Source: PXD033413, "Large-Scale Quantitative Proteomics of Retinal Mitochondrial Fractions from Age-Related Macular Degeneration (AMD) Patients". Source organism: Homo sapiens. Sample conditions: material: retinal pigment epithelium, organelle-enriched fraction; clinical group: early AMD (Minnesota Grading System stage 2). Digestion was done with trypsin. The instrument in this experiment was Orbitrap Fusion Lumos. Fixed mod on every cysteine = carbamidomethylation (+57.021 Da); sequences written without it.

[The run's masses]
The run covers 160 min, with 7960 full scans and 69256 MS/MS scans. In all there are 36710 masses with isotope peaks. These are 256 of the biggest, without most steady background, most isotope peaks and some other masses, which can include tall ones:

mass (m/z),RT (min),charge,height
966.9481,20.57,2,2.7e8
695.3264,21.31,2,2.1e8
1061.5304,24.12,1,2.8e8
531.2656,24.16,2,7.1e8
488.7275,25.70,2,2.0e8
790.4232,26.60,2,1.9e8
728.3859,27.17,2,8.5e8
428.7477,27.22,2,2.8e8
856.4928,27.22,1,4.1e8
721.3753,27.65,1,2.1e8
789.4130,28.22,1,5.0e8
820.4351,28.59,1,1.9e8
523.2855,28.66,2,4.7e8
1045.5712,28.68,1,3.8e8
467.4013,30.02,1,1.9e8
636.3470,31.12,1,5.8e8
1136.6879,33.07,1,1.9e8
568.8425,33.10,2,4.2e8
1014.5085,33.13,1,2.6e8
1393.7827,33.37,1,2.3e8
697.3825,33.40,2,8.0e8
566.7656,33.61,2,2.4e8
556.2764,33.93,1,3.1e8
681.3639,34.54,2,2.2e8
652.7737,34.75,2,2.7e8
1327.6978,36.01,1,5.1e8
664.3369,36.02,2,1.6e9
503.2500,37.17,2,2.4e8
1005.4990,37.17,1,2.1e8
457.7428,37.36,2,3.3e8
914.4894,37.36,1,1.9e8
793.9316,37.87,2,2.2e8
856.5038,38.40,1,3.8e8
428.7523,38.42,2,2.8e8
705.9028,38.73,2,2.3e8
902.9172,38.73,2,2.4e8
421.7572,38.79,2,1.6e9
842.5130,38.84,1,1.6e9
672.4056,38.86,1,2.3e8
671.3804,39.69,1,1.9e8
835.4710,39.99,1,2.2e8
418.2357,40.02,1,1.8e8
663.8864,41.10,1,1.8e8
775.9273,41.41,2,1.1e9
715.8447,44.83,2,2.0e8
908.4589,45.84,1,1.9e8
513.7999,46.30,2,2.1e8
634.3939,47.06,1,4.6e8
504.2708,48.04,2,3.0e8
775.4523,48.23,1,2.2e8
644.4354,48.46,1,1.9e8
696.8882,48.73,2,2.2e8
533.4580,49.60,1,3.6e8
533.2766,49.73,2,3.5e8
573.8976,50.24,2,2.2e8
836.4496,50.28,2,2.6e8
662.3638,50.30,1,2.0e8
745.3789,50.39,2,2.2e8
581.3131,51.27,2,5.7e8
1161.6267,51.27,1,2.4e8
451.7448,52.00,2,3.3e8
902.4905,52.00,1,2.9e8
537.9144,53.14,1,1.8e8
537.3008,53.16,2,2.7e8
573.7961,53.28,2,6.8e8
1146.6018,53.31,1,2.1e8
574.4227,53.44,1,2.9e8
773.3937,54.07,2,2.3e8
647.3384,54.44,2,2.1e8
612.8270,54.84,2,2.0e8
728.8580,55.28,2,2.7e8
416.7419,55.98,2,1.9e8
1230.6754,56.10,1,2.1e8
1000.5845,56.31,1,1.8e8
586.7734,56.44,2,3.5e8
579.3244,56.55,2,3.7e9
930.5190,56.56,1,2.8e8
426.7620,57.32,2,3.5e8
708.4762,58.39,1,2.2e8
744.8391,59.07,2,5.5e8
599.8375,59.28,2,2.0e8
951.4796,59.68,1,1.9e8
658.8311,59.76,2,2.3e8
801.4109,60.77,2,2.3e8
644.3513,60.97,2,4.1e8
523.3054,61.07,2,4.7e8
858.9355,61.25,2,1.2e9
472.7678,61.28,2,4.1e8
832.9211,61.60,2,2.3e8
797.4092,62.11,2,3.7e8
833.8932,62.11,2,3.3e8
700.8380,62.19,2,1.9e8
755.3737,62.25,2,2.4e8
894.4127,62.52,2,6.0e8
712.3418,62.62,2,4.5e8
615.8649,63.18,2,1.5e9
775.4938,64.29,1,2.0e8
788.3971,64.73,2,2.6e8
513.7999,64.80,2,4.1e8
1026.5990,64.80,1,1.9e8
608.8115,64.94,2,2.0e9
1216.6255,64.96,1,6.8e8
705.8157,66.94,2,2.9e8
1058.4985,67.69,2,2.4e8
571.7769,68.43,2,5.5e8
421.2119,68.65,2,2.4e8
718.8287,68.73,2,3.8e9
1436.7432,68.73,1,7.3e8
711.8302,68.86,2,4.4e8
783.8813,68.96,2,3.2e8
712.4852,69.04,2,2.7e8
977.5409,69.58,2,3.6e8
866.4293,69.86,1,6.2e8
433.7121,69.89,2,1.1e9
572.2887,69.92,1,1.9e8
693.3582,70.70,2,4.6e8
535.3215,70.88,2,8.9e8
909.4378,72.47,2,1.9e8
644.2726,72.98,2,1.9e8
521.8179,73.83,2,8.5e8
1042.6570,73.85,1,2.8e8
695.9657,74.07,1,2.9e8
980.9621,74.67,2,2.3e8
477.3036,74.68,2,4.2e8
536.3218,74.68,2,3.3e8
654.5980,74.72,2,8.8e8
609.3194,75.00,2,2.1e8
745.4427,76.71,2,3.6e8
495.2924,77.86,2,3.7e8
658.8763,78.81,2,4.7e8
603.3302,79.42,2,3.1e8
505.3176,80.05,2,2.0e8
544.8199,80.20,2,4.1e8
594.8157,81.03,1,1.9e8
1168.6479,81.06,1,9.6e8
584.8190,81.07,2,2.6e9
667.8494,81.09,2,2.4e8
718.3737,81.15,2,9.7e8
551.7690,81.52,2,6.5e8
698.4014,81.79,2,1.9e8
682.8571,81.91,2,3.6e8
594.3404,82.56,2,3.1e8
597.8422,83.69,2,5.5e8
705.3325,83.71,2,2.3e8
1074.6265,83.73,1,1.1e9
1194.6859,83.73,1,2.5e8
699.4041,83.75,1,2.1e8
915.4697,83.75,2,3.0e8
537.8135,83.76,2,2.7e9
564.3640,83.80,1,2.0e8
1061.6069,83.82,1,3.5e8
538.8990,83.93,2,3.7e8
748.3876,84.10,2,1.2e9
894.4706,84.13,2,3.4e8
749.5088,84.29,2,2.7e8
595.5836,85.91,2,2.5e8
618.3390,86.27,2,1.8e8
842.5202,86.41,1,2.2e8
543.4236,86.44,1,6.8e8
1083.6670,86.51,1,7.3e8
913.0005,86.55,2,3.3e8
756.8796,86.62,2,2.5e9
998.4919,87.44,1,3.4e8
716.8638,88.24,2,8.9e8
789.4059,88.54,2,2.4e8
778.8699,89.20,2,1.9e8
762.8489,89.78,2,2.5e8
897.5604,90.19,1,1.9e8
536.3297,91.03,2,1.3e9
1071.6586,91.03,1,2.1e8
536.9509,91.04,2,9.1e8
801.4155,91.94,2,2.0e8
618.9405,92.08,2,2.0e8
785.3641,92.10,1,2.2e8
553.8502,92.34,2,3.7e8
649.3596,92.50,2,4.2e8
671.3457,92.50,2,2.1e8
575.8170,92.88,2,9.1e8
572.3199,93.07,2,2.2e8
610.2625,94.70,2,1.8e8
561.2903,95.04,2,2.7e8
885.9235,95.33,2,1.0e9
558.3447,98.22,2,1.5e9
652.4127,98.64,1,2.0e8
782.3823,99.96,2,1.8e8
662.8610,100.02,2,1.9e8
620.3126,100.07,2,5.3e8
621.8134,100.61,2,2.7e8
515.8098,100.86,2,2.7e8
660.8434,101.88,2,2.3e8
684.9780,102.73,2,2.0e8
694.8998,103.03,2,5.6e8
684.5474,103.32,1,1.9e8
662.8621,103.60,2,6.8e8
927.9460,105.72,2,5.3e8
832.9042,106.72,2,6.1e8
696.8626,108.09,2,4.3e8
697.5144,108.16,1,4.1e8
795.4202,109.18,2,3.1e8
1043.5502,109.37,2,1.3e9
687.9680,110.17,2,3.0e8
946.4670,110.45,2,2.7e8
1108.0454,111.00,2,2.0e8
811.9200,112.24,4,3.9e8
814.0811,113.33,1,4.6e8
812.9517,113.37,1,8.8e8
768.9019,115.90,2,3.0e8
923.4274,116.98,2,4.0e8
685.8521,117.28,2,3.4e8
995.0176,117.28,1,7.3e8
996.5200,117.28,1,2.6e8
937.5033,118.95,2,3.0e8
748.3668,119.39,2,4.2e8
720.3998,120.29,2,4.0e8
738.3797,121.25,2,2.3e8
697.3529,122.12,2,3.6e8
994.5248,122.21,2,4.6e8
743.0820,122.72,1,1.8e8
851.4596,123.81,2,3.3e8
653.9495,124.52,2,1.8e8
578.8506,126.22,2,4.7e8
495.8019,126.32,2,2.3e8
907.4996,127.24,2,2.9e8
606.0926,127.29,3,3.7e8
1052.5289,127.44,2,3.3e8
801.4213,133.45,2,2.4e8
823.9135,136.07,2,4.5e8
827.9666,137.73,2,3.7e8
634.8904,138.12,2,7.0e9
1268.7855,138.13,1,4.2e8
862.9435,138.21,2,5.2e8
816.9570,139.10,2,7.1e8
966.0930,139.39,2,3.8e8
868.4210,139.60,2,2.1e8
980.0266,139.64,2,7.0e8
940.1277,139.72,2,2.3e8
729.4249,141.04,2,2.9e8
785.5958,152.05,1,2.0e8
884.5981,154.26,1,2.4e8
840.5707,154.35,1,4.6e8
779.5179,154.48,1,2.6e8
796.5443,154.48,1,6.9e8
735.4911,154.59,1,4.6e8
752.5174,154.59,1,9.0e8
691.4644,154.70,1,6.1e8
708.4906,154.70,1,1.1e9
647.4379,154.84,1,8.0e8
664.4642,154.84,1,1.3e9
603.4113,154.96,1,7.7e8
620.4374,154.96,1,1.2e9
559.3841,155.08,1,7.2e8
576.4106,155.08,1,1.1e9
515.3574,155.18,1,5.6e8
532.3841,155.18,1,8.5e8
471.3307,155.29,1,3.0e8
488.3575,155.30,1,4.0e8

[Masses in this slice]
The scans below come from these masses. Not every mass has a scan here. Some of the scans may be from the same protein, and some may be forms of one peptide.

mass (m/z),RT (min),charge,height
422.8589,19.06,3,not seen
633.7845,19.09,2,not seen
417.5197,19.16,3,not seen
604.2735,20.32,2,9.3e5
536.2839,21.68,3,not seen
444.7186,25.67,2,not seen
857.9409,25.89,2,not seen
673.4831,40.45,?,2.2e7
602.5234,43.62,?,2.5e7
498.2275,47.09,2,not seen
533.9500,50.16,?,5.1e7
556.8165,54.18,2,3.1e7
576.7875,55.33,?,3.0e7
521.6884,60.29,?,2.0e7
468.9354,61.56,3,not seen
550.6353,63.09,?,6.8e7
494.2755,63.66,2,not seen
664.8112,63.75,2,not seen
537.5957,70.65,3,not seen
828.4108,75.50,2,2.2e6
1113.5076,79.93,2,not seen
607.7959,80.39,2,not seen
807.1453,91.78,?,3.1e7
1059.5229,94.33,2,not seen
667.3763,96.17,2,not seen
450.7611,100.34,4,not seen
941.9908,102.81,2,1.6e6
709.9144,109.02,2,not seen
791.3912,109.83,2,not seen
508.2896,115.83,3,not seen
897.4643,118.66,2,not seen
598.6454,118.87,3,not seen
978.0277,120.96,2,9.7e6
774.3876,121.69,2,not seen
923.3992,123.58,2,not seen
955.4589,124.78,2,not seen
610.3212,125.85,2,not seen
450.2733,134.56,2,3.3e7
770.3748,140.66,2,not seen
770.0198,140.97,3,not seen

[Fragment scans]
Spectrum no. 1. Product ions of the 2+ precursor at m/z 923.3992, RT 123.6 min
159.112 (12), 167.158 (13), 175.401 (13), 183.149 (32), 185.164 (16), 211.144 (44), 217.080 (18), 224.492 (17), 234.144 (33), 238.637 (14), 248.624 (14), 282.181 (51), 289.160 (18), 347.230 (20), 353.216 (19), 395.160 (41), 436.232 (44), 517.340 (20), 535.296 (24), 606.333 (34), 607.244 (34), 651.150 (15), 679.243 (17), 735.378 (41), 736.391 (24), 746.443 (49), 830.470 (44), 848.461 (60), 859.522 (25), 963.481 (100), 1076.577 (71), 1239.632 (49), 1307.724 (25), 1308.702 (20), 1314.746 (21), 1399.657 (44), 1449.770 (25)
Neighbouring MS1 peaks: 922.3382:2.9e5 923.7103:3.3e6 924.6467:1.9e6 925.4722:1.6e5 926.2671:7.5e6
Interpreted peaks: 217.080 b2 | 289.160 y2 | 436.232 y3 | 535.296 y4 | 606.333 y5 | 735.378 y6 | 848.461 y7 | 963.481 y8 | 1076.577 y9 | 1239.632 y10 | 1399.657 y11
Possible identities:
* TDDDCYIDLEAVFNR | 99%
Protein: UDP-GalNAc:beta-1,3-N-acetylgalactosaminyltransferase 2 (B3GALNT2, Q8NCR0)

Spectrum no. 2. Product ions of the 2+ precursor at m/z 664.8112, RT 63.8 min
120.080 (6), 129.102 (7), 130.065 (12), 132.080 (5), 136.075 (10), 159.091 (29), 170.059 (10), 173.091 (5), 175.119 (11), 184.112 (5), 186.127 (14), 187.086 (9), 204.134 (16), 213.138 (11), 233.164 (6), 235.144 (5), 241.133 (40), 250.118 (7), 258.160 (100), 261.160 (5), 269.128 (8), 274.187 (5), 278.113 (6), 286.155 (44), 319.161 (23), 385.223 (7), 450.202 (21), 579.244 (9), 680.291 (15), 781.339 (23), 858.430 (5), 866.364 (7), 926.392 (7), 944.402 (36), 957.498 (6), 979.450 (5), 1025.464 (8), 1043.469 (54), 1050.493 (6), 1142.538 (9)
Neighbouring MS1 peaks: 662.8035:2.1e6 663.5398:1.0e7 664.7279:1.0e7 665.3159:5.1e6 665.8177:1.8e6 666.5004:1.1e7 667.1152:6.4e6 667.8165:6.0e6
Interpreted peaks: 129.102 y1-18 | 136.075 Y immonium | 159.091 W immonium | 204.134 y2 | 258.160 a2 | 286.155 b2 | 319.161 y3 | 385.223 b3 | 450.202 y4 | 579.244 y5 | 680.291 y6 | 781.339 y7 | 926.392 y8-18 | 944.402 y8 | 1025.464 y9-18 | 1043.469 y9 | 1142.538 y10
Possible identities:
* WVVYTTEMN(deam)GK | 99%
Protein: NADH dehydrogenase [ubiquinone] 1 alpha subcomplex subunit 12 (NDUFA12, Q9UI09)

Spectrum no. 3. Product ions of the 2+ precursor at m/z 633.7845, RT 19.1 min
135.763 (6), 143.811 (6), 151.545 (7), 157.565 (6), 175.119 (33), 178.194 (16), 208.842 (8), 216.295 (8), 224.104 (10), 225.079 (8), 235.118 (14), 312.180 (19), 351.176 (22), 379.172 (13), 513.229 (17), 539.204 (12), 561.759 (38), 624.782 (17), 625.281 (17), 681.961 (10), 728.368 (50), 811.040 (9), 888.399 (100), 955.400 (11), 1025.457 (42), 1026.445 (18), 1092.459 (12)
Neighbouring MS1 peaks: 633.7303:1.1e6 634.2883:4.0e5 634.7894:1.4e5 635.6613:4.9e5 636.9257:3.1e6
Interpreted peaks: 175.119 y1 | 224.104 b3-18 | 235.118 internal-PH | 312.180 y2 | 351.176 a4 | 379.172 b4 | 513.229 y8^2 | 539.204 b5 | 561.759 y9^2 | 624.782 precursor-18^2 | 625.281 precursor-17^2 | 728.368 y6 | 888.399 y7 | 955.400 b9 | 1025.457 y8 | 1092.459 b10
Possible identities:
* SGPHCSESIHR | 99%
Protein: Lysosomal Pro-X carboxypeptidase (PRCP, P42785)

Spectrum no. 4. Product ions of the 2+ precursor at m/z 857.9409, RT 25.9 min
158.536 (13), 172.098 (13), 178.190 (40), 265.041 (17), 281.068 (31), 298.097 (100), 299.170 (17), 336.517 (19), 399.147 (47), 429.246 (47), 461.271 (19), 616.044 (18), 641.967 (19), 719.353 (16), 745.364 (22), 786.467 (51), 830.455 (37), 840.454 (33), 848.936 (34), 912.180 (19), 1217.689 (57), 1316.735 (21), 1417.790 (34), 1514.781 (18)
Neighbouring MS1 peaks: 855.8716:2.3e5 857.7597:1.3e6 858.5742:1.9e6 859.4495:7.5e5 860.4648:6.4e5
Interpreted peaks: 298.097 b2 | 399.147 b3 | 719.353 b13-18^2 | 786.467 y7 | 848.936 precursor-18^2 | 1217.689 y11 | 1316.735 y12 | 1417.790 y13
Possible identities:
* CHTVESSKPNTLTLK | 90%
Protein: Motile sperm domain-containing protein 2 (MOSPD2, Q8NHP6)

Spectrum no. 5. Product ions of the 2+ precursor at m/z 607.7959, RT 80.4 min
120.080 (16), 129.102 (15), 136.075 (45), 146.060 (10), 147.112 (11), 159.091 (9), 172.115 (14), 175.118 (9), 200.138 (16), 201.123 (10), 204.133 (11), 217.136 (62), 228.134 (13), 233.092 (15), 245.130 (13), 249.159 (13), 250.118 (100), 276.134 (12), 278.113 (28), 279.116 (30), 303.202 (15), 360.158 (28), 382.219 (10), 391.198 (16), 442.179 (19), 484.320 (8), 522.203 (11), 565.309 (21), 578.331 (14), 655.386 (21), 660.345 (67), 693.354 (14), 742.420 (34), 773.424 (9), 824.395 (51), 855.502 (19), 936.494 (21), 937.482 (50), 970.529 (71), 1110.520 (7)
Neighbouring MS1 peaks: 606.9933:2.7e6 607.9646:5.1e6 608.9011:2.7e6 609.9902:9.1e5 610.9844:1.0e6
Interpreted peaks: 120.080 F immonium | 129.102 y1-18 | 136.075 Y immonium | 147.112 y1 | 204.133 y2 | 250.118 a2 | 278.113 b2 | 303.202 y3 | 360.158 internal-IMD | 391.198 b3 | 522.203 internal-MDFQ | 578.331 y5 | 693.354 y6 | 824.395 y7 | 937.482 y8
Possible identities:
* NYIMDFQVGK | 99%
Protein: Retinol-binding protein 1 (RBP1, P09455)

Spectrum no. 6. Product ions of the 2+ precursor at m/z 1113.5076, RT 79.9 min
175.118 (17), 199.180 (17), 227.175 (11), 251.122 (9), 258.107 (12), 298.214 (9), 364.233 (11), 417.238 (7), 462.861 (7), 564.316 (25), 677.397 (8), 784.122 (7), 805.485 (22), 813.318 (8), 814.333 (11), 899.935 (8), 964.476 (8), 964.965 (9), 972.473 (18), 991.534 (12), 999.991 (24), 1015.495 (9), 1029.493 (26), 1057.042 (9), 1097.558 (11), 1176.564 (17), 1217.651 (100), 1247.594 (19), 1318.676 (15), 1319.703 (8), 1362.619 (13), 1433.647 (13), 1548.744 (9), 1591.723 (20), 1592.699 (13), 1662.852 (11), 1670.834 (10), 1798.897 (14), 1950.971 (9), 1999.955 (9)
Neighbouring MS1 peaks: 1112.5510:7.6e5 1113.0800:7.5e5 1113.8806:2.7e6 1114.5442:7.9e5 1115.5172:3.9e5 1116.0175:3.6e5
Interpreted peaks: 175.118 y1 | 251.122 a2 | 258.107 internal-AAD | 972.473 y9 | 1029.493 y10 | 1176.564 y11 | 1247.594 y12 | 1362.619 y13 | 1433.647 y14 | 1591.723 y16
Possible identities:
* MFQEVSAADAFGPGTEGQVER | 90%
Protein: Interleukin-6 receptor subunit beta (IL6ST, P40189)

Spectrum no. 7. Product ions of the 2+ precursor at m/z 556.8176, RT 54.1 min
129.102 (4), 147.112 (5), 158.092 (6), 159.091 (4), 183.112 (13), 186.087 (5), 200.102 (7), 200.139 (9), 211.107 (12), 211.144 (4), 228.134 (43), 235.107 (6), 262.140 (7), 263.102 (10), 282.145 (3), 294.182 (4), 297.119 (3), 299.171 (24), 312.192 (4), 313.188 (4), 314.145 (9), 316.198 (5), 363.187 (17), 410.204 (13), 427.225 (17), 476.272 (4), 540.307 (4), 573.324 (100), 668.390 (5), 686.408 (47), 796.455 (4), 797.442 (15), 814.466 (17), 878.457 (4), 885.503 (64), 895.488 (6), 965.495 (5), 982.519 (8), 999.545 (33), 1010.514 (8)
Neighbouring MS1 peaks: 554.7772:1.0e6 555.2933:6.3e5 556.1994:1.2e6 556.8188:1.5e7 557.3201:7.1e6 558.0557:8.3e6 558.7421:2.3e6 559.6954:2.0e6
Interpreted peaks: 129.102 y1-18 | 147.112 y1 | 158.092 internal-NA-28 | 186.087 internal-NA | 200.102 internal-AQ | 200.139 a2 | 211.107 b2-17 | 211.144 internal-LP | 228.134 b2 | 262.140 y2 | 282.145 b3-17 | 294.182 internal-PLT-18 | 299.171 b3 | 312.192 internal-PLT | 313.188 internal-AQL | 314.145 internal-NAQ | 363.187 y3 | 410.204 b4-17 | 427.225 b4 | 476.272 y4 | 573.324 y5 | 686.408 y6 | 796.455 y7-18 | 797.442 y7-17 | 814.466 y7 | 885.503 y8 | 982.519 y9-17 | 999.545 y9
Possible identities:
* INAQLPLTDK | 99%
Protein: Dephospho-CoA kinase domain-containing protein (DCAKD, Q8WVC6)

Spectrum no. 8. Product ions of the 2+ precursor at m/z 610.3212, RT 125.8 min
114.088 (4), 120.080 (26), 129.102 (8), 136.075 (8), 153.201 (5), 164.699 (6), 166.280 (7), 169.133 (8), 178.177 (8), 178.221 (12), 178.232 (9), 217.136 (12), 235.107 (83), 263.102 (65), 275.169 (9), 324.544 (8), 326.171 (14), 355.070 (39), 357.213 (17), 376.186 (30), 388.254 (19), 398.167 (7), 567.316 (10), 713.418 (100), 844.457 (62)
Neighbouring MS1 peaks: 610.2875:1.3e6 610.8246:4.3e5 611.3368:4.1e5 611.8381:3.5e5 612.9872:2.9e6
Interpreted peaks: 120.080 F immonium | 129.102 y1-18 | 235.107 a2 | 263.102 b2 | 275.169 y3 | 326.171 internal-PLD | 357.213 y7^2 | 376.186 b3 | 388.254 y4 | 567.316 internal-PLDLGA | 713.418 y7 | 844.457 y8
Possible identities:
* DFIMPLDLGAK | 99%
Protein: D-2-hydroxyglutarate dehydrogenase, mitochondrial (D2HGDH, Q8N465)

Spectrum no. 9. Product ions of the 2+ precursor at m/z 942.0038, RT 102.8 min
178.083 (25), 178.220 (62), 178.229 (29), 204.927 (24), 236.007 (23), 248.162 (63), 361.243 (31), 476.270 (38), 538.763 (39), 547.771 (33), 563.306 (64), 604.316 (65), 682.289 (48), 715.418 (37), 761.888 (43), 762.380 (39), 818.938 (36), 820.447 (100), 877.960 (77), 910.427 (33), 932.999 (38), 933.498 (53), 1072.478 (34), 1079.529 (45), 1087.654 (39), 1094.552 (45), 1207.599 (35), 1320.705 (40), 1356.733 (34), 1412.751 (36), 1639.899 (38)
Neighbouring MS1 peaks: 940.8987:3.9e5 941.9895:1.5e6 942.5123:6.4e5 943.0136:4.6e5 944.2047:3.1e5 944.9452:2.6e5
Interpreted peaks: 248.162 y2 | 361.243 y3 | 476.270 y4 | 538.763 b11-18^2 | 547.771 b11^2 | 563.306 y5 | 604.316 b12^2 | 761.888 b15^2 | 820.447 y16^2 | 877.960 y17^2 | 910.427 b9 | 932.999 precursor-18^2 | 933.498 precursor-17^2 | 1087.654 y10 | 1094.552 b11 | 1320.705 b13 | 1412.751 y13 | 1639.899 y16
Possible identities:
* KN(deam)GGLGHMNIALLSDLTK | 99%
Protein: Thioredoxin-dependent peroxide reductase, mitochondrial (PRDX3, P30048)

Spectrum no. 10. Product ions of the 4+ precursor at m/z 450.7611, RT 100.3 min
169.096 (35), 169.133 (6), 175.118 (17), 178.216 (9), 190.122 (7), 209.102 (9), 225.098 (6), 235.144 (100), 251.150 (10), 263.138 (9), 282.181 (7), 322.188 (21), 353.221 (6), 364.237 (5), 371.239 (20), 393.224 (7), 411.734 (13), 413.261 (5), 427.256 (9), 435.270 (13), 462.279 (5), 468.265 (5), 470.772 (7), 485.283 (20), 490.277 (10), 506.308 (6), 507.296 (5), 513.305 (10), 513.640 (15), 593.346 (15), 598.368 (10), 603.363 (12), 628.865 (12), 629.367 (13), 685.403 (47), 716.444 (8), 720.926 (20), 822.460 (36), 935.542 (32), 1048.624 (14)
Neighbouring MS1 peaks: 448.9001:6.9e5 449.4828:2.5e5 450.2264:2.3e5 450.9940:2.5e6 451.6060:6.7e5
Interpreted peaks: 169.096 internal-PA | 175.118 y1 | 209.102 internal-AH | 225.098 internal-HS | 235.144 a2 | 251.150 internal-HL | 263.138 b2 | 282.181 internal-PAI | 322.188 internal-IAH | 353.221 internal-PAIA | 364.237 internal-HLI | 371.239 y3 | 393.224 internal-AIAH | 411.734 y7^2 | 435.270 internal-IAHL | 485.283 y4 | 490.277 internal-PAIAH | 513.305 y14^3 | 513.640 y14^3 M+1 | 593.346 y10^2 | 598.368 y5 | 603.363 internal-PAIAHL | 628.865 y11^2 | 629.367 y11^2 M+1 | 685.403 y6 | 720.926 y13^2 | 822.460 y7 | 935.542 y8 | 1048.624 y9
Possible identities:
* YVPAIAHLIHSLNPVR | 99%
Protein: Probable serine carboxypeptidase CPVL (CPVL, Q9H3G5)

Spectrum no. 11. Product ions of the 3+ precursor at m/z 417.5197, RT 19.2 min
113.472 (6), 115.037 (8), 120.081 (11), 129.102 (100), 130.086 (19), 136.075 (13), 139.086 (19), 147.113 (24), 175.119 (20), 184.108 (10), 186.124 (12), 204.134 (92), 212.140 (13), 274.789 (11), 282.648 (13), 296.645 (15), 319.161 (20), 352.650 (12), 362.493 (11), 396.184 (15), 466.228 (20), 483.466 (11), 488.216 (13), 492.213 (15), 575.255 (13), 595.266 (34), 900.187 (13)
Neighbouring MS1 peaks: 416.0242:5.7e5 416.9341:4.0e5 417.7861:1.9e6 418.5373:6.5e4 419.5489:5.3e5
Interpreted peaks: 120.081 F immonium | 129.102 y1-18 | 130.086 y1-17 | 147.113 y1 | 186.124 y2-18 | 204.134 y2 | 212.140 b2-64 | 319.161 y3 | 396.184 precursor-64^3 | 466.228 y4 | 488.216 y8^2 | 595.266 y5
Possible identities:
* M(ox)KENHEFDGK | 99%
Protein: Long-chain fatty acid transport protein 2 (SLC27A2, O14975)

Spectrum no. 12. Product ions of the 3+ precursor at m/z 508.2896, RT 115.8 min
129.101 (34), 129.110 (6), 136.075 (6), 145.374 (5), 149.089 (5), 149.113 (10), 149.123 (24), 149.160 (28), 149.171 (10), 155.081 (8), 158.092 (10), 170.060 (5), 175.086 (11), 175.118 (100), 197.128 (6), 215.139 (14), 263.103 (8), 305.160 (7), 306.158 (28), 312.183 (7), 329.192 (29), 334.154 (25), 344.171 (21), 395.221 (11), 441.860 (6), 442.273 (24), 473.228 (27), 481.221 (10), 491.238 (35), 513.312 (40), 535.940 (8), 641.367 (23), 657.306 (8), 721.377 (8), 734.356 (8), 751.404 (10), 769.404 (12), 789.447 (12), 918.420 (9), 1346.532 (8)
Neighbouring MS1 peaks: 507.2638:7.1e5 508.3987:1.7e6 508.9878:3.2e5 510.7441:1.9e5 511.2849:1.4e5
Interpreted peaks: 158.092 y1-17 | 175.118 y1 | 215.139 a2 | 329.192 y3 | 442.273 y4 | 513.312 y5 | 641.367 y6 | 769.404 b8
Possible identities:
* ELLLDGGALQALGPR | 90%
Protein: Chondroadherin-like protein (CHADL, Q6NUI6)

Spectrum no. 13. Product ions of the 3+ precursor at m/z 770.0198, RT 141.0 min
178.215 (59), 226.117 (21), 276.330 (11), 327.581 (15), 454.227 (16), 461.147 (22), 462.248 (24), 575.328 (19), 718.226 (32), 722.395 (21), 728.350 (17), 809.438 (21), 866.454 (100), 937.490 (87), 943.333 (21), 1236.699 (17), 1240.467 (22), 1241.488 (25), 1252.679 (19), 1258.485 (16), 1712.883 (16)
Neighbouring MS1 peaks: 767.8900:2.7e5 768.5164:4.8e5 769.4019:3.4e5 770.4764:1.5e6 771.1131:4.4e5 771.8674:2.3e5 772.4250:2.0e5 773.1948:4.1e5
Interpreted peaks: 226.117 internal-PQ | 454.227 internal-PQLD | 461.147 b5 | 462.248 y4 | 575.328 y5 | 718.226 b7 | 722.395 y6 | 809.438 y7 | 866.454 y8 | 937.490 y9 | 943.333 b9 | 1240.467 b12-18 | 1258.485 b12
Possible identities:
* N(deam)GAGCPCPQLDSLAGSFLVMGR | 90%
Protein: Secreted frizzled-related protein 5 (SFRP5, Q5T4F7)

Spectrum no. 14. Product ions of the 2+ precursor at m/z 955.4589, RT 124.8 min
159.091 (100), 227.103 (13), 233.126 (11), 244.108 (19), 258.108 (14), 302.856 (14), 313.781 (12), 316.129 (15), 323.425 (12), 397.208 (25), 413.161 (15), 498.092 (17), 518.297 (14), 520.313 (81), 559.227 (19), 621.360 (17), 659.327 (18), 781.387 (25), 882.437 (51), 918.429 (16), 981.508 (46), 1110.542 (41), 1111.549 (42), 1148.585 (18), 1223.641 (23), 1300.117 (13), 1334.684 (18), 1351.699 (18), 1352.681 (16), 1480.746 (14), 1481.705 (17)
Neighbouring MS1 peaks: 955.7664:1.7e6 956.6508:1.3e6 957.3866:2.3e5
Interpreted peaks: 159.091 W immonium | 244.108 b2 | 258.108 internal-EQ | 316.129 internal-WE | 520.313 y4 | 559.227 b4 | 621.360 y5 | 781.387 y6 | 882.437 y7 | 981.508 y8 | 1110.542 y9 | 1111.549 y9 M+1 | 1223.641 y10 | 1334.684 y11-17 | 1351.699 y11 | 1480.746 y12
Possible identities:
* WGWEQLEVTCTPYLK | 99%
Protein: Protein O-mannosyl-transferase 2 (POMT2, Q9UKY4)

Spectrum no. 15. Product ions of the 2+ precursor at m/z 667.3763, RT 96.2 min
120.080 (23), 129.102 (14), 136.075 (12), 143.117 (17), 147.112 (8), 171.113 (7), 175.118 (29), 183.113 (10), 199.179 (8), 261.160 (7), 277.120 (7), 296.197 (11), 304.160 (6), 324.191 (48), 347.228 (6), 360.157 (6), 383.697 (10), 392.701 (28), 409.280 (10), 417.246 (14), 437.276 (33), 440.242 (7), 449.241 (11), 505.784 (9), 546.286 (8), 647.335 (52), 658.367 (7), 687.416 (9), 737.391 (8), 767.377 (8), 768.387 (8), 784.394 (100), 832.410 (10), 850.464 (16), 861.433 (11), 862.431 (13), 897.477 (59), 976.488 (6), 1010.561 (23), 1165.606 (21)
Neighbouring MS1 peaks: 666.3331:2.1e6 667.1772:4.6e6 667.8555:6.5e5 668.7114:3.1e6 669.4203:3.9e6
Interpreted peaks: 175.118 y1 | 183.113 a2 | 296.197 a3 | 304.160 y2 | 324.191 b3 | 383.697 y6-18^2 | 392.701 y6^2 | 409.280 a4 | 417.246 y3 | 437.276 b4 | 440.242 y7-18^2 | 449.241 y7^2 | 505.784 y8^2 | 546.286 y4 | 647.335 y5 | 658.367 precursor-18^2 | 687.416 b6 | 784.394 y6 | 897.477 y7 | 1010.561 y8
Possible identities:
* (pyro)-QVILLHTELER | 99%
Protein: Dephospho-CoA kinase domain-containing protein (DCAKD, Q8WVC6)

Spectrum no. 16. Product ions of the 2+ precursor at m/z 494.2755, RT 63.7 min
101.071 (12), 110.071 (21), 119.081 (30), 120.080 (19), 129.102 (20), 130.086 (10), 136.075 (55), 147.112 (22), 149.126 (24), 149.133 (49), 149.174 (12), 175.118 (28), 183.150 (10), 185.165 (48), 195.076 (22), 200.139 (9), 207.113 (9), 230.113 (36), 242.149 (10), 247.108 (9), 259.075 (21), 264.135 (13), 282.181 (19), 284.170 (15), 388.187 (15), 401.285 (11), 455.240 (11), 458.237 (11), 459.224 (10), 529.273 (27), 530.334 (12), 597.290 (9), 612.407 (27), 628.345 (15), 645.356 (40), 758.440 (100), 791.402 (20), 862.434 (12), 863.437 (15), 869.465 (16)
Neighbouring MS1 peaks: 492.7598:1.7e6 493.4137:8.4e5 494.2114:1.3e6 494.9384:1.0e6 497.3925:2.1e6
Interpreted peaks: 101.071 Q immonium | 175.118 y1 | 230.113 b2 | 401.285 y3 | 530.334 y4 | 645.356 y5 | 758.440 y6 | 869.465 y7-17
Possible identities:
* TQIDELLR | 99%
Protein: TATA element modulatory factor (TMF1, P82094)

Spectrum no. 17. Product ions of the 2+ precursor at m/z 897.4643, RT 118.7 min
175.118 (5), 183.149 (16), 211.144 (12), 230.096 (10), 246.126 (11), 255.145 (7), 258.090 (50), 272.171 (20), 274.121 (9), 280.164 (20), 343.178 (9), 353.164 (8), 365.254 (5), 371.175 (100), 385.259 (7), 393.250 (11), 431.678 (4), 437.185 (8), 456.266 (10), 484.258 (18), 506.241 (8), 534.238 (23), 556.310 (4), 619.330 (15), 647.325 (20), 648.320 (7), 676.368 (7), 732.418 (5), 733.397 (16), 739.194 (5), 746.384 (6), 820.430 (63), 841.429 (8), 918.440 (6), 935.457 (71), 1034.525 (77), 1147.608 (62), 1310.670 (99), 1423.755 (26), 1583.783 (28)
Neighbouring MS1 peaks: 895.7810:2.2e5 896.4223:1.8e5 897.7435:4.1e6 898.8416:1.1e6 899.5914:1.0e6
Interpreted peaks: 175.118 y1 | 183.149 a2 | 211.144 b2 | 230.096 internal-PC-28 | 246.126 internal-CI-28 | 255.145 y2-17 | 258.090 internal-PC | 272.171 y2 | 274.121 internal-CI | 343.178 a3 | 353.164 b3-18 | 371.175 b3 | 385.259 y3 | 437.185 internal-CIY | 456.266 a4 | 484.258 b4 | 534.238 internal-PCIY | 619.330 a5 | 647.325 b5 | 733.397 y7 | 746.384 internal-PCIYLV | 820.430 y8 | 935.457 y9 | 1034.525 y10 | 1147.608 y11 | 1310.670 y12 | 1423.755 y13 | 1583.783 y14
Possible identities:
* LPCIYLVDSGGAYLPR | 99%
Protein: Methylcrotonoyl-CoA carboxylase beta chain, mitochondrial (MCCC2, Q9HCC0)

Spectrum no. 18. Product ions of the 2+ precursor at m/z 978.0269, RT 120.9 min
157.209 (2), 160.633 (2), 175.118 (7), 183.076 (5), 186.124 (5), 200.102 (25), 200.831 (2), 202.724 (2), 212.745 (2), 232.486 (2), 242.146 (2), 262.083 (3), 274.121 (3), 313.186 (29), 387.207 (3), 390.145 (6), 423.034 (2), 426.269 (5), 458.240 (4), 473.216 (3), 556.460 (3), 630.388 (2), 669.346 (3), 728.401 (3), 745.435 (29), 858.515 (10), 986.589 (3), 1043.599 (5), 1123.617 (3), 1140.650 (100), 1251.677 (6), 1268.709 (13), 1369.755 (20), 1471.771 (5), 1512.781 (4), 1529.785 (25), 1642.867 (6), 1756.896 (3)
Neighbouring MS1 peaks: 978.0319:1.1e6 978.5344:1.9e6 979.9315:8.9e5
Interpreted peaks: 175.118 y1 | 183.076 b2-17 | 200.102 b2 | 262.083 internal-CT | 274.121 internal-LC | 313.186 b3 | 387.207 internal-LLC | 390.145 internal-CTQ | 426.269 b4 | 458.240 internal-PFNV | 728.401 y6-17 | 745.435 y6 | 858.515 y7 | 1043.599 y9 | 1123.617 y10-17 | 1140.650 y10 | 1251.677 y11-17 | 1268.709 y11 | 1369.755 y12 | 1529.785 y13 | 1642.867 y14
Possible identities:
* AQLLCTQPGQLPFNVIR | 99%
Protein: Semaphorin-4A (SEMA4A, Q9H3S1)

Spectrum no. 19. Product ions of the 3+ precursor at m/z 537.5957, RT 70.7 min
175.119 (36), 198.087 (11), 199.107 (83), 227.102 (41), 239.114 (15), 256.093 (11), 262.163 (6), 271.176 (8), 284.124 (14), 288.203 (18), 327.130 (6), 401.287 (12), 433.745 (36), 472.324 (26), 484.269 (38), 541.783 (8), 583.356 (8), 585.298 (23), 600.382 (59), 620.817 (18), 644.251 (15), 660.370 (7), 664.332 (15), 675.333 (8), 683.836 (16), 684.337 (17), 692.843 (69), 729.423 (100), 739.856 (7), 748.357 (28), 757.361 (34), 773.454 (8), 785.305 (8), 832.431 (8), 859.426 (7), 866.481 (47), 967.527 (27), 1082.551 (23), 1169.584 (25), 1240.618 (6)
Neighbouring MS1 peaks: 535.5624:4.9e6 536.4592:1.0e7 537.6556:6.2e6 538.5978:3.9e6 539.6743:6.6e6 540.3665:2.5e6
Interpreted peaks: 175.119 y1 | 199.107 a2 | 227.102 b2 | 239.114 internal-TH | 271.176 y2-17 | 284.124 b3 | 288.203 y2 | 401.287 y3 | 433.745 y7^2 | 472.324 y4 | 484.269 y8^2 | 541.783 y9^2 | 583.356 y5-17 | 585.298 y10^2 | 600.382 y5 | 620.817 y11^2 | 644.251 b7 | 664.332 y12^2 | 683.836 y13-18^2 | 684.337 y13-18^2 M+1 | 692.843 y13^2 | 729.423 y6 | 748.357 y14-18^2 | 757.361 y14^2 | 866.481 y7 | 967.527 y8 | 1082.551 y9 | 1169.584 y10 | 1240.618 y11
Possible identities:
* PEGSASDTHEQAILR | 99%
Protein: Dolichyl-diphosphooligosaccharide--protein glycosyltransferase subunit 2 (RPN2, P04844)

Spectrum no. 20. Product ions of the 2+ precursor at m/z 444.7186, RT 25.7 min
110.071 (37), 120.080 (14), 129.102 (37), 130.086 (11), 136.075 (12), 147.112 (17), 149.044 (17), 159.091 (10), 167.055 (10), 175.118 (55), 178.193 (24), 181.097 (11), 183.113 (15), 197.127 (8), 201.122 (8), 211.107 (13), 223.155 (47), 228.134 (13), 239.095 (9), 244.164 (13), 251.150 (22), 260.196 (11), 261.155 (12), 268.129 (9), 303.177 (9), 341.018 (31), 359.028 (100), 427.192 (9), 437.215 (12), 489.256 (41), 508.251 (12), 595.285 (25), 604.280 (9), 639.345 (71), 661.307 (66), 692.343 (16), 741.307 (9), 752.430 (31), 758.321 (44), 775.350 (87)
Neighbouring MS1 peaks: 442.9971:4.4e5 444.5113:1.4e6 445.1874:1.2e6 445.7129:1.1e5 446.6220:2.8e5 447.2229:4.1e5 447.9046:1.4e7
Interpreted peaks: 159.091 W immonium | 175.118 y1 | 211.107 b2-17 | 228.134 b2 | 268.129 b3-17 | 303.177 y2 | 489.256 y3 | 604.280 y4 | 661.307 y5 | 758.321 y6-17 | 775.350 y6
Possible identities:
* INGDWQR | 99%
Protein: Leucine-rich PPR motif-containing protein, mitochondrial (LRPPRC, P42704)

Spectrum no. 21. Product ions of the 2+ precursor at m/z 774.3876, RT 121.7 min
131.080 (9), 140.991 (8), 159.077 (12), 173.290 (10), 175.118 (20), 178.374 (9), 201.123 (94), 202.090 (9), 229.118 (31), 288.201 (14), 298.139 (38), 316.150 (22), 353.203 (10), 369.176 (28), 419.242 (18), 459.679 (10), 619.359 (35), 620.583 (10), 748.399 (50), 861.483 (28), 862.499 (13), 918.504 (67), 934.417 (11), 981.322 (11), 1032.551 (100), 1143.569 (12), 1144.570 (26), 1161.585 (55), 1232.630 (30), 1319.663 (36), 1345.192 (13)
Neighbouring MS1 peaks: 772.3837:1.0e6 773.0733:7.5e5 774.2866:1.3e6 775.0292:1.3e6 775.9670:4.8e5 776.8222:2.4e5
Interpreted peaks: 131.080 internal-SA-28 | 159.077 internal-SA | 175.118 y1 | 201.123 a2 | 229.118 b2 | 288.201 y2 | 298.139 b3-18 | 316.150 b3 | 369.176 b4-18 | 419.242 y3 | 619.359 y5 | 748.399 y6 | 861.483 y7 | 918.504 y8 | 1032.551 y9 | 1143.569 y10-18 | 1144.570 y10-17 | 1161.585 y10 | 1232.630 y11 | 1319.663 y12
Possible identities:
* DLSAENGLESLMLR | 99%
Protein: Carboxypeptidase D (CPD, O75976)

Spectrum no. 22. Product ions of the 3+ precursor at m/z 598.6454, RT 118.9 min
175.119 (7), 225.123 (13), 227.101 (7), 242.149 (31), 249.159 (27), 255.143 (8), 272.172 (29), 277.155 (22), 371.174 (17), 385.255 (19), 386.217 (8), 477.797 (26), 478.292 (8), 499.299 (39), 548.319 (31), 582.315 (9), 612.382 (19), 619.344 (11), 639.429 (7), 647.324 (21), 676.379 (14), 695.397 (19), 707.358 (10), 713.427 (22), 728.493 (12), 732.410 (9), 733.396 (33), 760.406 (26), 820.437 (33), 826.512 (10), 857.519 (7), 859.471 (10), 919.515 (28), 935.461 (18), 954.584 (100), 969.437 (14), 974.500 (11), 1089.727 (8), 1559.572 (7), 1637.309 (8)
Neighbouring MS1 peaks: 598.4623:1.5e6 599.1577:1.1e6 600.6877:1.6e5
Same neutral mass as scan 17, at another charge and at about the same time. Shared peaks include that scan's b3, b5, y1, y2, y3, y7, y8 and y9.
Interpreted peaks: 175.119 y1 | 255.143 y2-17 | 272.172 y2 | 371.174 b3 | 385.255 y3 | 548.319 y4 | 647.324 b5 | 676.379 y6 | 732.410 a6 | 733.396 y7 | 760.406 b6 | 820.437 y8 | 859.471 b7 | 935.461 y9 | 974.500 b8
Possible identities:
* LPCIYLVDSGGAYLPR | 99%
Protein: Methylcrotonoyl-CoA carboxylase beta chain, mitochondrial (MCCC2, Q9HCC0)

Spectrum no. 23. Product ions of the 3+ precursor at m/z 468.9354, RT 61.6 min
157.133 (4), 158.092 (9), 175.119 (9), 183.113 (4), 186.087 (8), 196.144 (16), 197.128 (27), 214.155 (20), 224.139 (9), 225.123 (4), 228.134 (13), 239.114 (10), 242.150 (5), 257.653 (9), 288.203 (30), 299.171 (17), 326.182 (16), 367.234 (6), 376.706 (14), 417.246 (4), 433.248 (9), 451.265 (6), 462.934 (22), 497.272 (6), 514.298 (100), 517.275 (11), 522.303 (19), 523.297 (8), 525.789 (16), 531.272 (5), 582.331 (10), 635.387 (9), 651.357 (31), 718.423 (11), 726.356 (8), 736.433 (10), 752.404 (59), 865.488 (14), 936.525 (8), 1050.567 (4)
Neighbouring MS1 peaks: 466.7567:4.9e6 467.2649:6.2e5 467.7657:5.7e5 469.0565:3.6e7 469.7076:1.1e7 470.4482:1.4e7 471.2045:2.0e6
Interpreted peaks: 158.092 y1-17 | 175.119 y1 | 186.087 internal-NA | 214.155 a2 | 224.139 b2-18 | 225.123 b2-17 | 228.134 internal-LN | 239.114 internal-TH | 242.150 b2 | 257.653 y4^2 | 288.203 y2 | 299.171 internal-LNA | 326.182 y5^2 | 376.706 y6^2 | 417.246 y3 | 433.248 y7^2 | 451.265 b4-18 | 462.934 precursor-18^3 | 497.272 y4-17 | 514.298 y4 | 517.275 y9-17^2 | 522.303 b5-18 | 525.789 y9^2 | 582.331 y10^2 | 635.387 b6-18 | 651.357 y5 | 736.433 b7-18 | 752.404 y6 | 865.488 y7 | 936.525 y8 | 1050.567 y9
Possible identities:
* QLLNAITHPEIR | 99%
Protein: Dephospho-CoA kinase domain-containing protein (DCAKD, Q8WVC6)

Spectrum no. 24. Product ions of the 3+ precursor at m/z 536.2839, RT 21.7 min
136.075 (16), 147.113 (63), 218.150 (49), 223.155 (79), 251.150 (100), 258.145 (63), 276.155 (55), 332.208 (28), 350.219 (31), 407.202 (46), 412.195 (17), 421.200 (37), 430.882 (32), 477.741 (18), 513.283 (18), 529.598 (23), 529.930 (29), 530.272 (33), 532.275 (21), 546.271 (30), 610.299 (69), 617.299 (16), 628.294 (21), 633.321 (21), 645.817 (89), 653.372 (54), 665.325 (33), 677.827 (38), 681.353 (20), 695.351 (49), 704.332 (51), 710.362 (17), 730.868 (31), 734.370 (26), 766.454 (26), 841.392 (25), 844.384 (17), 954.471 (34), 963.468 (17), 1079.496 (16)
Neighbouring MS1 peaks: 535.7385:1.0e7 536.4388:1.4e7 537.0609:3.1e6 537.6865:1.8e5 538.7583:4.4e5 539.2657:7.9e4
Interpreted peaks: 147.113 y1 | 218.150 y2 | 412.195 b8-18^2 | 421.200 b8^2 | 477.741 b9^2 | 546.271 b10^2 | 610.299 b11^2 | 617.299 b6 | 645.817 b12^2 | 653.372 y6 | 695.351 b13^2 | 704.332 b7 | 730.868 b14^2 | 766.454 y7 | 841.392 b8 | 954.471 b9
Possible identities:
* RGSNTTSHLHQAVAK | 99%
Protein: Cytochrome b-c1 complex subunit 2, mitochondrial (UQCRC2, P22695)
Likely also present: HLVYESDKNKDEK [z=3] - 251.150 b2 | 276.155 y2 | 350.219 b3 | 513.283 b4 | 633.321 y5 | 844.384 b7 | 963.468 y8

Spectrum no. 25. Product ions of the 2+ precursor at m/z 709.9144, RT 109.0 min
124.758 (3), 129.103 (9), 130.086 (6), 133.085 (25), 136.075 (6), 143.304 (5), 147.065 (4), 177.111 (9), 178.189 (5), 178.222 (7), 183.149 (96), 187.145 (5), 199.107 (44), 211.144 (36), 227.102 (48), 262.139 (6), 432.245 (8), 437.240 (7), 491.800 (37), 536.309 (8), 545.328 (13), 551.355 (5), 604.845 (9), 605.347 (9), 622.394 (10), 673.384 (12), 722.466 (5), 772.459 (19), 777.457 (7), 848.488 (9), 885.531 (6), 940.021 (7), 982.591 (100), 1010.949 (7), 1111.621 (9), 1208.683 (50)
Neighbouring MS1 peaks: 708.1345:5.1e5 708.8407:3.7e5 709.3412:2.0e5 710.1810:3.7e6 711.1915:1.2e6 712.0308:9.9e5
Interpreted peaks: 129.103 y1-18 | 130.086 y1-17 | 183.149 a2 | 199.107 internal-PE-28 | 211.144 b2 | 227.102 internal-PE | 262.139 y2 | 432.245 y4 | 437.240 b4 | 491.800 y9^2 | 536.309 internal-PEPLV | 545.328 y5 | 551.355 internal-PLVQL | 604.845 y11^2 | 605.347 y11^2 M+1 | 622.394 internal-PLVQLA | 673.384 y6 | 772.459 y7 | 885.531 y8 | 982.591 y9 | 1111.621 y10 | 1208.683 y11
Possible identities:
* PIPEPLVQLAVDK | 90%

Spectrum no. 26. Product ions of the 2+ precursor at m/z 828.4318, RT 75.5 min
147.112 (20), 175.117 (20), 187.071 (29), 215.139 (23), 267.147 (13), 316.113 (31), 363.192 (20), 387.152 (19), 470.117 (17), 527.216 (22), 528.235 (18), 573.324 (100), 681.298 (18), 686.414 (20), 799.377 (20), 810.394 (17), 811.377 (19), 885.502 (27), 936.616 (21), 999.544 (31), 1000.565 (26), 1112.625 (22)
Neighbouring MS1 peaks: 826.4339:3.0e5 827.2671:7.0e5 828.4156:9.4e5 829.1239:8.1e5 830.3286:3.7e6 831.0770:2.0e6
Against scan 7, this peptide measures about 543.23 Da heavier. The peaks in common include scan 7's y1, y3, y5, y6 and y8.
Interpreted peaks: 147.112 y1 | 187.071 b2 | 215.139 internal-LT | 316.113 b3 | 363.192 y3 | 387.152 b4 | 573.324 y5 | 686.414 y6 | 885.502 y8
Possible identities:
* DAEARIN(deam)AQLPLTDK | 85%
Protein: Dephospho-CoA kinase domain-containing protein (DCAKD, Q8WVC6)

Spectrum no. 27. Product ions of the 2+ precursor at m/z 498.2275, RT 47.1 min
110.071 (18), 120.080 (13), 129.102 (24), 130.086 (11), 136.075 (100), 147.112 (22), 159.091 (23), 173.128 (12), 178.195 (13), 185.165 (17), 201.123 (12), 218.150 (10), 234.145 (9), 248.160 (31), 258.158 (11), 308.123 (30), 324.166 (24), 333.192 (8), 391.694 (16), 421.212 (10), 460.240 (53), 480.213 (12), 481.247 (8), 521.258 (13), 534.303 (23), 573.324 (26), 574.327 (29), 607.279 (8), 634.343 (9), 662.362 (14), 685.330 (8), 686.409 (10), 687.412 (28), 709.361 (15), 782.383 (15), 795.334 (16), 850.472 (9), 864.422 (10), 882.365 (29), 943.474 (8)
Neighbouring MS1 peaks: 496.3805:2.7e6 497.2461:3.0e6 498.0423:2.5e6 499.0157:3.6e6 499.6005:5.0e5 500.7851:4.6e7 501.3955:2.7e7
Interpreted peaks: 129.102 y1-18 | 130.086 y1-17 | 147.112 y1 | 159.091 W immonium | 173.128 a2 | 201.123 b2 | 234.145 y2 | 480.213 y4 | 795.334 y6 | 882.365 y7
Possible identities:
* ISWEMDSK | 99%
Protein: Phytanoyl-CoA hydroxylase-interacting protein-like (PHYHIPL, Q96FC7)
Likely also present: SGYLLPDTK [z=2] - 248.160 y2 | 308.123 b3 | 460.240 y4 | 573.324 y5 | 686.409 y6

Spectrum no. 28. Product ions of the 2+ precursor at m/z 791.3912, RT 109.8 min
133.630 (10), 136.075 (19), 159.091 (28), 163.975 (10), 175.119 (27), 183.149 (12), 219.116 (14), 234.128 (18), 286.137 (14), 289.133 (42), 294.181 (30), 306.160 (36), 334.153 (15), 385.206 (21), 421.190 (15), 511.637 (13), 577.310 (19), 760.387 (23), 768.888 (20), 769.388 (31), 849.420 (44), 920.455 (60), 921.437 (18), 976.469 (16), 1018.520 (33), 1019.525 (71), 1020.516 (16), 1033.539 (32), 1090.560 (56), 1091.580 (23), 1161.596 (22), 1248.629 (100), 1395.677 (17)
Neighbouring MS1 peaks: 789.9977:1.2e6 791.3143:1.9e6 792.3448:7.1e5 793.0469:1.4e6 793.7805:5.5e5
Interpreted peaks: 159.091 W immonium | 175.119 y1 | 306.160 a2 | 334.153 b2 | 421.190 b3 | 849.420 y7 | 920.455 y8 | 1033.539 y9 | 1090.560 y10 | 1161.596 y11 | 1248.629 y12
Possible identities:
* WFSAGLASNSSWLR | 99%
Protein: Prostaglandin-H2 D-isomerase (PTGDS, P41222)

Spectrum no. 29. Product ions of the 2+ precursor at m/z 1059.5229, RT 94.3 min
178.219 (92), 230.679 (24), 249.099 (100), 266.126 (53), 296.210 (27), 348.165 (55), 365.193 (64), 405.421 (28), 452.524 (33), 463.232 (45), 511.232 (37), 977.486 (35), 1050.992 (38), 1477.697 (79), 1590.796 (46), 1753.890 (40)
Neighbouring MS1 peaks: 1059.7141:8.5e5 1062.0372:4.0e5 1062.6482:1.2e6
Interpreted peaks: 249.099 b2-17 | 266.126 b2 | 348.165 b3-17 | 365.193 b3 | 463.232 y4 | 511.232 b4-17 | 977.486 y8 | 1477.697 y14 | 1590.796 y15
Possible identities:
* QHVYIGSAGLDWQSLGQMK | 90%
Protein: Inactive phospholipase D5 (PLD5, Q8N7P1)

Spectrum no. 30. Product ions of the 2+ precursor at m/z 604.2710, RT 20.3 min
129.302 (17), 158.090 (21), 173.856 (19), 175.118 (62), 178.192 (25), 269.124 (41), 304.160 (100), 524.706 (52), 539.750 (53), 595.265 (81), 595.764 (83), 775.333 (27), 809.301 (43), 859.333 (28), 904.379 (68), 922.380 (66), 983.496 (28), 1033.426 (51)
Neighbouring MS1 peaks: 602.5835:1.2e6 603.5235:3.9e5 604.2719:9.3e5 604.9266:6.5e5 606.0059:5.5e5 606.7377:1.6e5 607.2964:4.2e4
Interpreted peaks: 158.090 y1-17 | 175.118 y1 | 269.124 b2-17 | 304.160 y2 | 539.750 y8^2 | 595.265 precursor-18^2 | 595.764 precursor-17^2 | 775.333 b6 | 809.301 y6 | 904.379 b7 | 922.380 y7 | 1033.426 b8
Possible identities:
* ERICSEEER | 99%
Protein: MICOS complex subunit MIC19 (CHCHD3, Q9NX63)

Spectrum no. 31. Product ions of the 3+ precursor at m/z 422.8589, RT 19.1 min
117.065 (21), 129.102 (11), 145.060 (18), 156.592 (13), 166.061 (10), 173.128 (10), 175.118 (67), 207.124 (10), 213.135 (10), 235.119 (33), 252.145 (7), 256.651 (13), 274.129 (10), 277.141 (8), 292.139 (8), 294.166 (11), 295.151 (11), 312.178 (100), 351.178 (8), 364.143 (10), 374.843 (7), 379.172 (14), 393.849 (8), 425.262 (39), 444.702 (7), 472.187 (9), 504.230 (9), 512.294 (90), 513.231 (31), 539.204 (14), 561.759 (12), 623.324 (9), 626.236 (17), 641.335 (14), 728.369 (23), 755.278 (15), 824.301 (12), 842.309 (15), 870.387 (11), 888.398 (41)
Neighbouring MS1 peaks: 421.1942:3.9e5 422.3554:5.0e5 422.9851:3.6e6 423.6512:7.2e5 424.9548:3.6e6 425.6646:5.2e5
Same neutral mass as scan 3, at another charge and at about the same time. Shared peaks include scan 3's b4, b5, y1, y2, y6, y7, y8^2 and y9^2.
Interpreted peaks: 117.065 a2 | 145.060 b2 | 156.592 y2^2 | 175.118 y1 | 207.124 internal-PH-28 | 213.135 y3^2 | 235.119 internal-PH | 256.651 y4^2 | 292.139 internal-GPH | 294.166 y2-18 | 295.151 y2-17 | 312.178 y2 | 351.178 a4 | 374.843 y9^3 | 379.172 b4 | 393.849 y10^3 | 425.262 y3 | 444.702 y7^2 | 504.230 y8-18^2 | 512.294 y4 | 513.231 y8^2 | 539.204 b5 | 561.759 y9^2 | 623.324 y5-18 | 626.236 b6 | 641.335 y5 | 728.369 y6 | 755.278 b7 | 824.301 b8-18 | 842.309 b8 | 870.387 y7-18 | 888.398 y7
Possible identities:
* SGPHCSESIHR | 99%
Protein: Lysosomal Pro-X carboxypeptidase (PRCP, P42785)

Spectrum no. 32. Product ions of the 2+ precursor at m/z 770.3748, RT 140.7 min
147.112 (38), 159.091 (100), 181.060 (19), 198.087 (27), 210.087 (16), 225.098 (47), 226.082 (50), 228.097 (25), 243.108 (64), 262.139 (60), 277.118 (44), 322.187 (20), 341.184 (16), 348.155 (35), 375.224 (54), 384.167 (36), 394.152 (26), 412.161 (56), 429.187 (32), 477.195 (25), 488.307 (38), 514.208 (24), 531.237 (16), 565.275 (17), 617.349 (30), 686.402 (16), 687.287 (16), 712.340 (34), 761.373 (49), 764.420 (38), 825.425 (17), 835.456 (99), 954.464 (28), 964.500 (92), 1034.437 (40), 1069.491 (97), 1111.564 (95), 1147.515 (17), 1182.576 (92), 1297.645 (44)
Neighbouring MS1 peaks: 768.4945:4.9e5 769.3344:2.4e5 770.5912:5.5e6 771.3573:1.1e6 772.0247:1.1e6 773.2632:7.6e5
Interpreted peaks: 147.112 y1 | 159.091 W immonium | 225.098 b2-18 | 226.082 b2-17 | 243.108 b2 | 262.139 y2 | 277.118 internal-FE | 348.155 internal-FEA | 375.224 y3 | 412.161 b3-17 | 429.187 b3 | 477.195 internal-EAFE | 488.307 y4 | 617.349 y5 | 687.287 b5-18 | 761.373 precursor-18^2 | 764.420 y6 | 835.456 y7 | 964.500 y8 | 1034.437 b8-18 | 1111.564 y9 | 1147.515 b9-18 | 1297.645 y10
Possible identities:
* QNWFEAFEILDK | 99%
Protein: Probable serine carboxypeptidase CPVL (CPVL, Q9H3G5)

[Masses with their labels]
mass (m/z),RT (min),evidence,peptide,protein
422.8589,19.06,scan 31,SGPHCSESIHR,PRCP
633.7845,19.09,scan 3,SGPHCSESIHR,PRCP
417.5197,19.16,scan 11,M(ox)KENHEFDGK,SLC27A2
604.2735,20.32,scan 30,ERICSEEER,CHCHD3
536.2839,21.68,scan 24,RGSNTTSHLHQAVAK,UQCRC2
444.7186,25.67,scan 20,INGDWQR,LRPPRC
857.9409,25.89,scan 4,CHTVESSKPNTLTLK,MOSPD2
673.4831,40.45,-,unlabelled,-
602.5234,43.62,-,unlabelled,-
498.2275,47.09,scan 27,ISWEMDSK,PHYHIPL
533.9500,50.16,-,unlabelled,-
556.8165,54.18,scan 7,INAQLPLTDK,DCAKD
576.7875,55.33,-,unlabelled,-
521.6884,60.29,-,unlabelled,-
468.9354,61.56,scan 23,QLLNAITHPEIR,DCAKD
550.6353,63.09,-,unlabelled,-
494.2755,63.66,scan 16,TQIDELLR,TMF1
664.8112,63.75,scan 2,WVVYTTEMN(deam)GK,NDUFA12
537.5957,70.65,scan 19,PEGSASDTHEQAILR,RPN2
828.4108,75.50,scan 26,DAEARIN(deam)AQLPLTDK,DCAKD
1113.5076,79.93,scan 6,MFQEVSAADAFGPGTEGQVER,IL6ST
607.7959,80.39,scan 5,NYIMDFQVGK,RBP1
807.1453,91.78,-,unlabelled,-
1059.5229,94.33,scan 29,QHVYIGSAGLDWQSLGQMK,PLD5
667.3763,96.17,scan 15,(pyro)-QVILLHTELER,DCAKD
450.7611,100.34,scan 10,YVPAIAHLIHSLNPVR,CPVL
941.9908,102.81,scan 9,KN(deam)GGLGHMNIALLSDLTK,PRDX3
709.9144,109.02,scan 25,PIPEPLVQLAVDK,-
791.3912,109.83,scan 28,WFSAGLASNSSWLR,PTGDS
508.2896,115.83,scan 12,ELLLDGGALQALGPR,CHADL
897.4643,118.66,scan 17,LPCIYLVDSGGAYLPR,MCCC2
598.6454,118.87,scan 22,LPCIYLVDSGGAYLPR,MCCC2
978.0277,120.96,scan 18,AQLLCTQPGQLPFNVIR,SEMA4A
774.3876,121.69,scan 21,DLSAENGLESLMLR,CPD
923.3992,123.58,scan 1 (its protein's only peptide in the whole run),TDDDCYIDLEAVFNR,B3GALNT2 (rests on one peptide)
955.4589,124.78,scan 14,WGWEQLEVTCTPYLK,POMT2
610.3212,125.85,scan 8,DFIMPLDLGAK,D2HGDH
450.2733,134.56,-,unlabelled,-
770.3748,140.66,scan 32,QNWFEAFEILDK,CPVL
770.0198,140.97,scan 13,N(deam)GAGCPCPQLDSLAGSFLVMGR,SFRP5

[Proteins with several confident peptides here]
- Scans 7, 15, 23 and 26: 4 peptides of Dephospho-CoA kinase domain-containing protein (DCAKD, Q8WVC6). These scans cover residues 81-92, 154-168 and 188-198 of its 231 residues.
- Scans 10 and 32: 2 peptides of Probable serine carboxypeptidase CPVL (CPVL, Q9H3G5). These scans cover residues 209-224 and 281-292 of its 476 residues.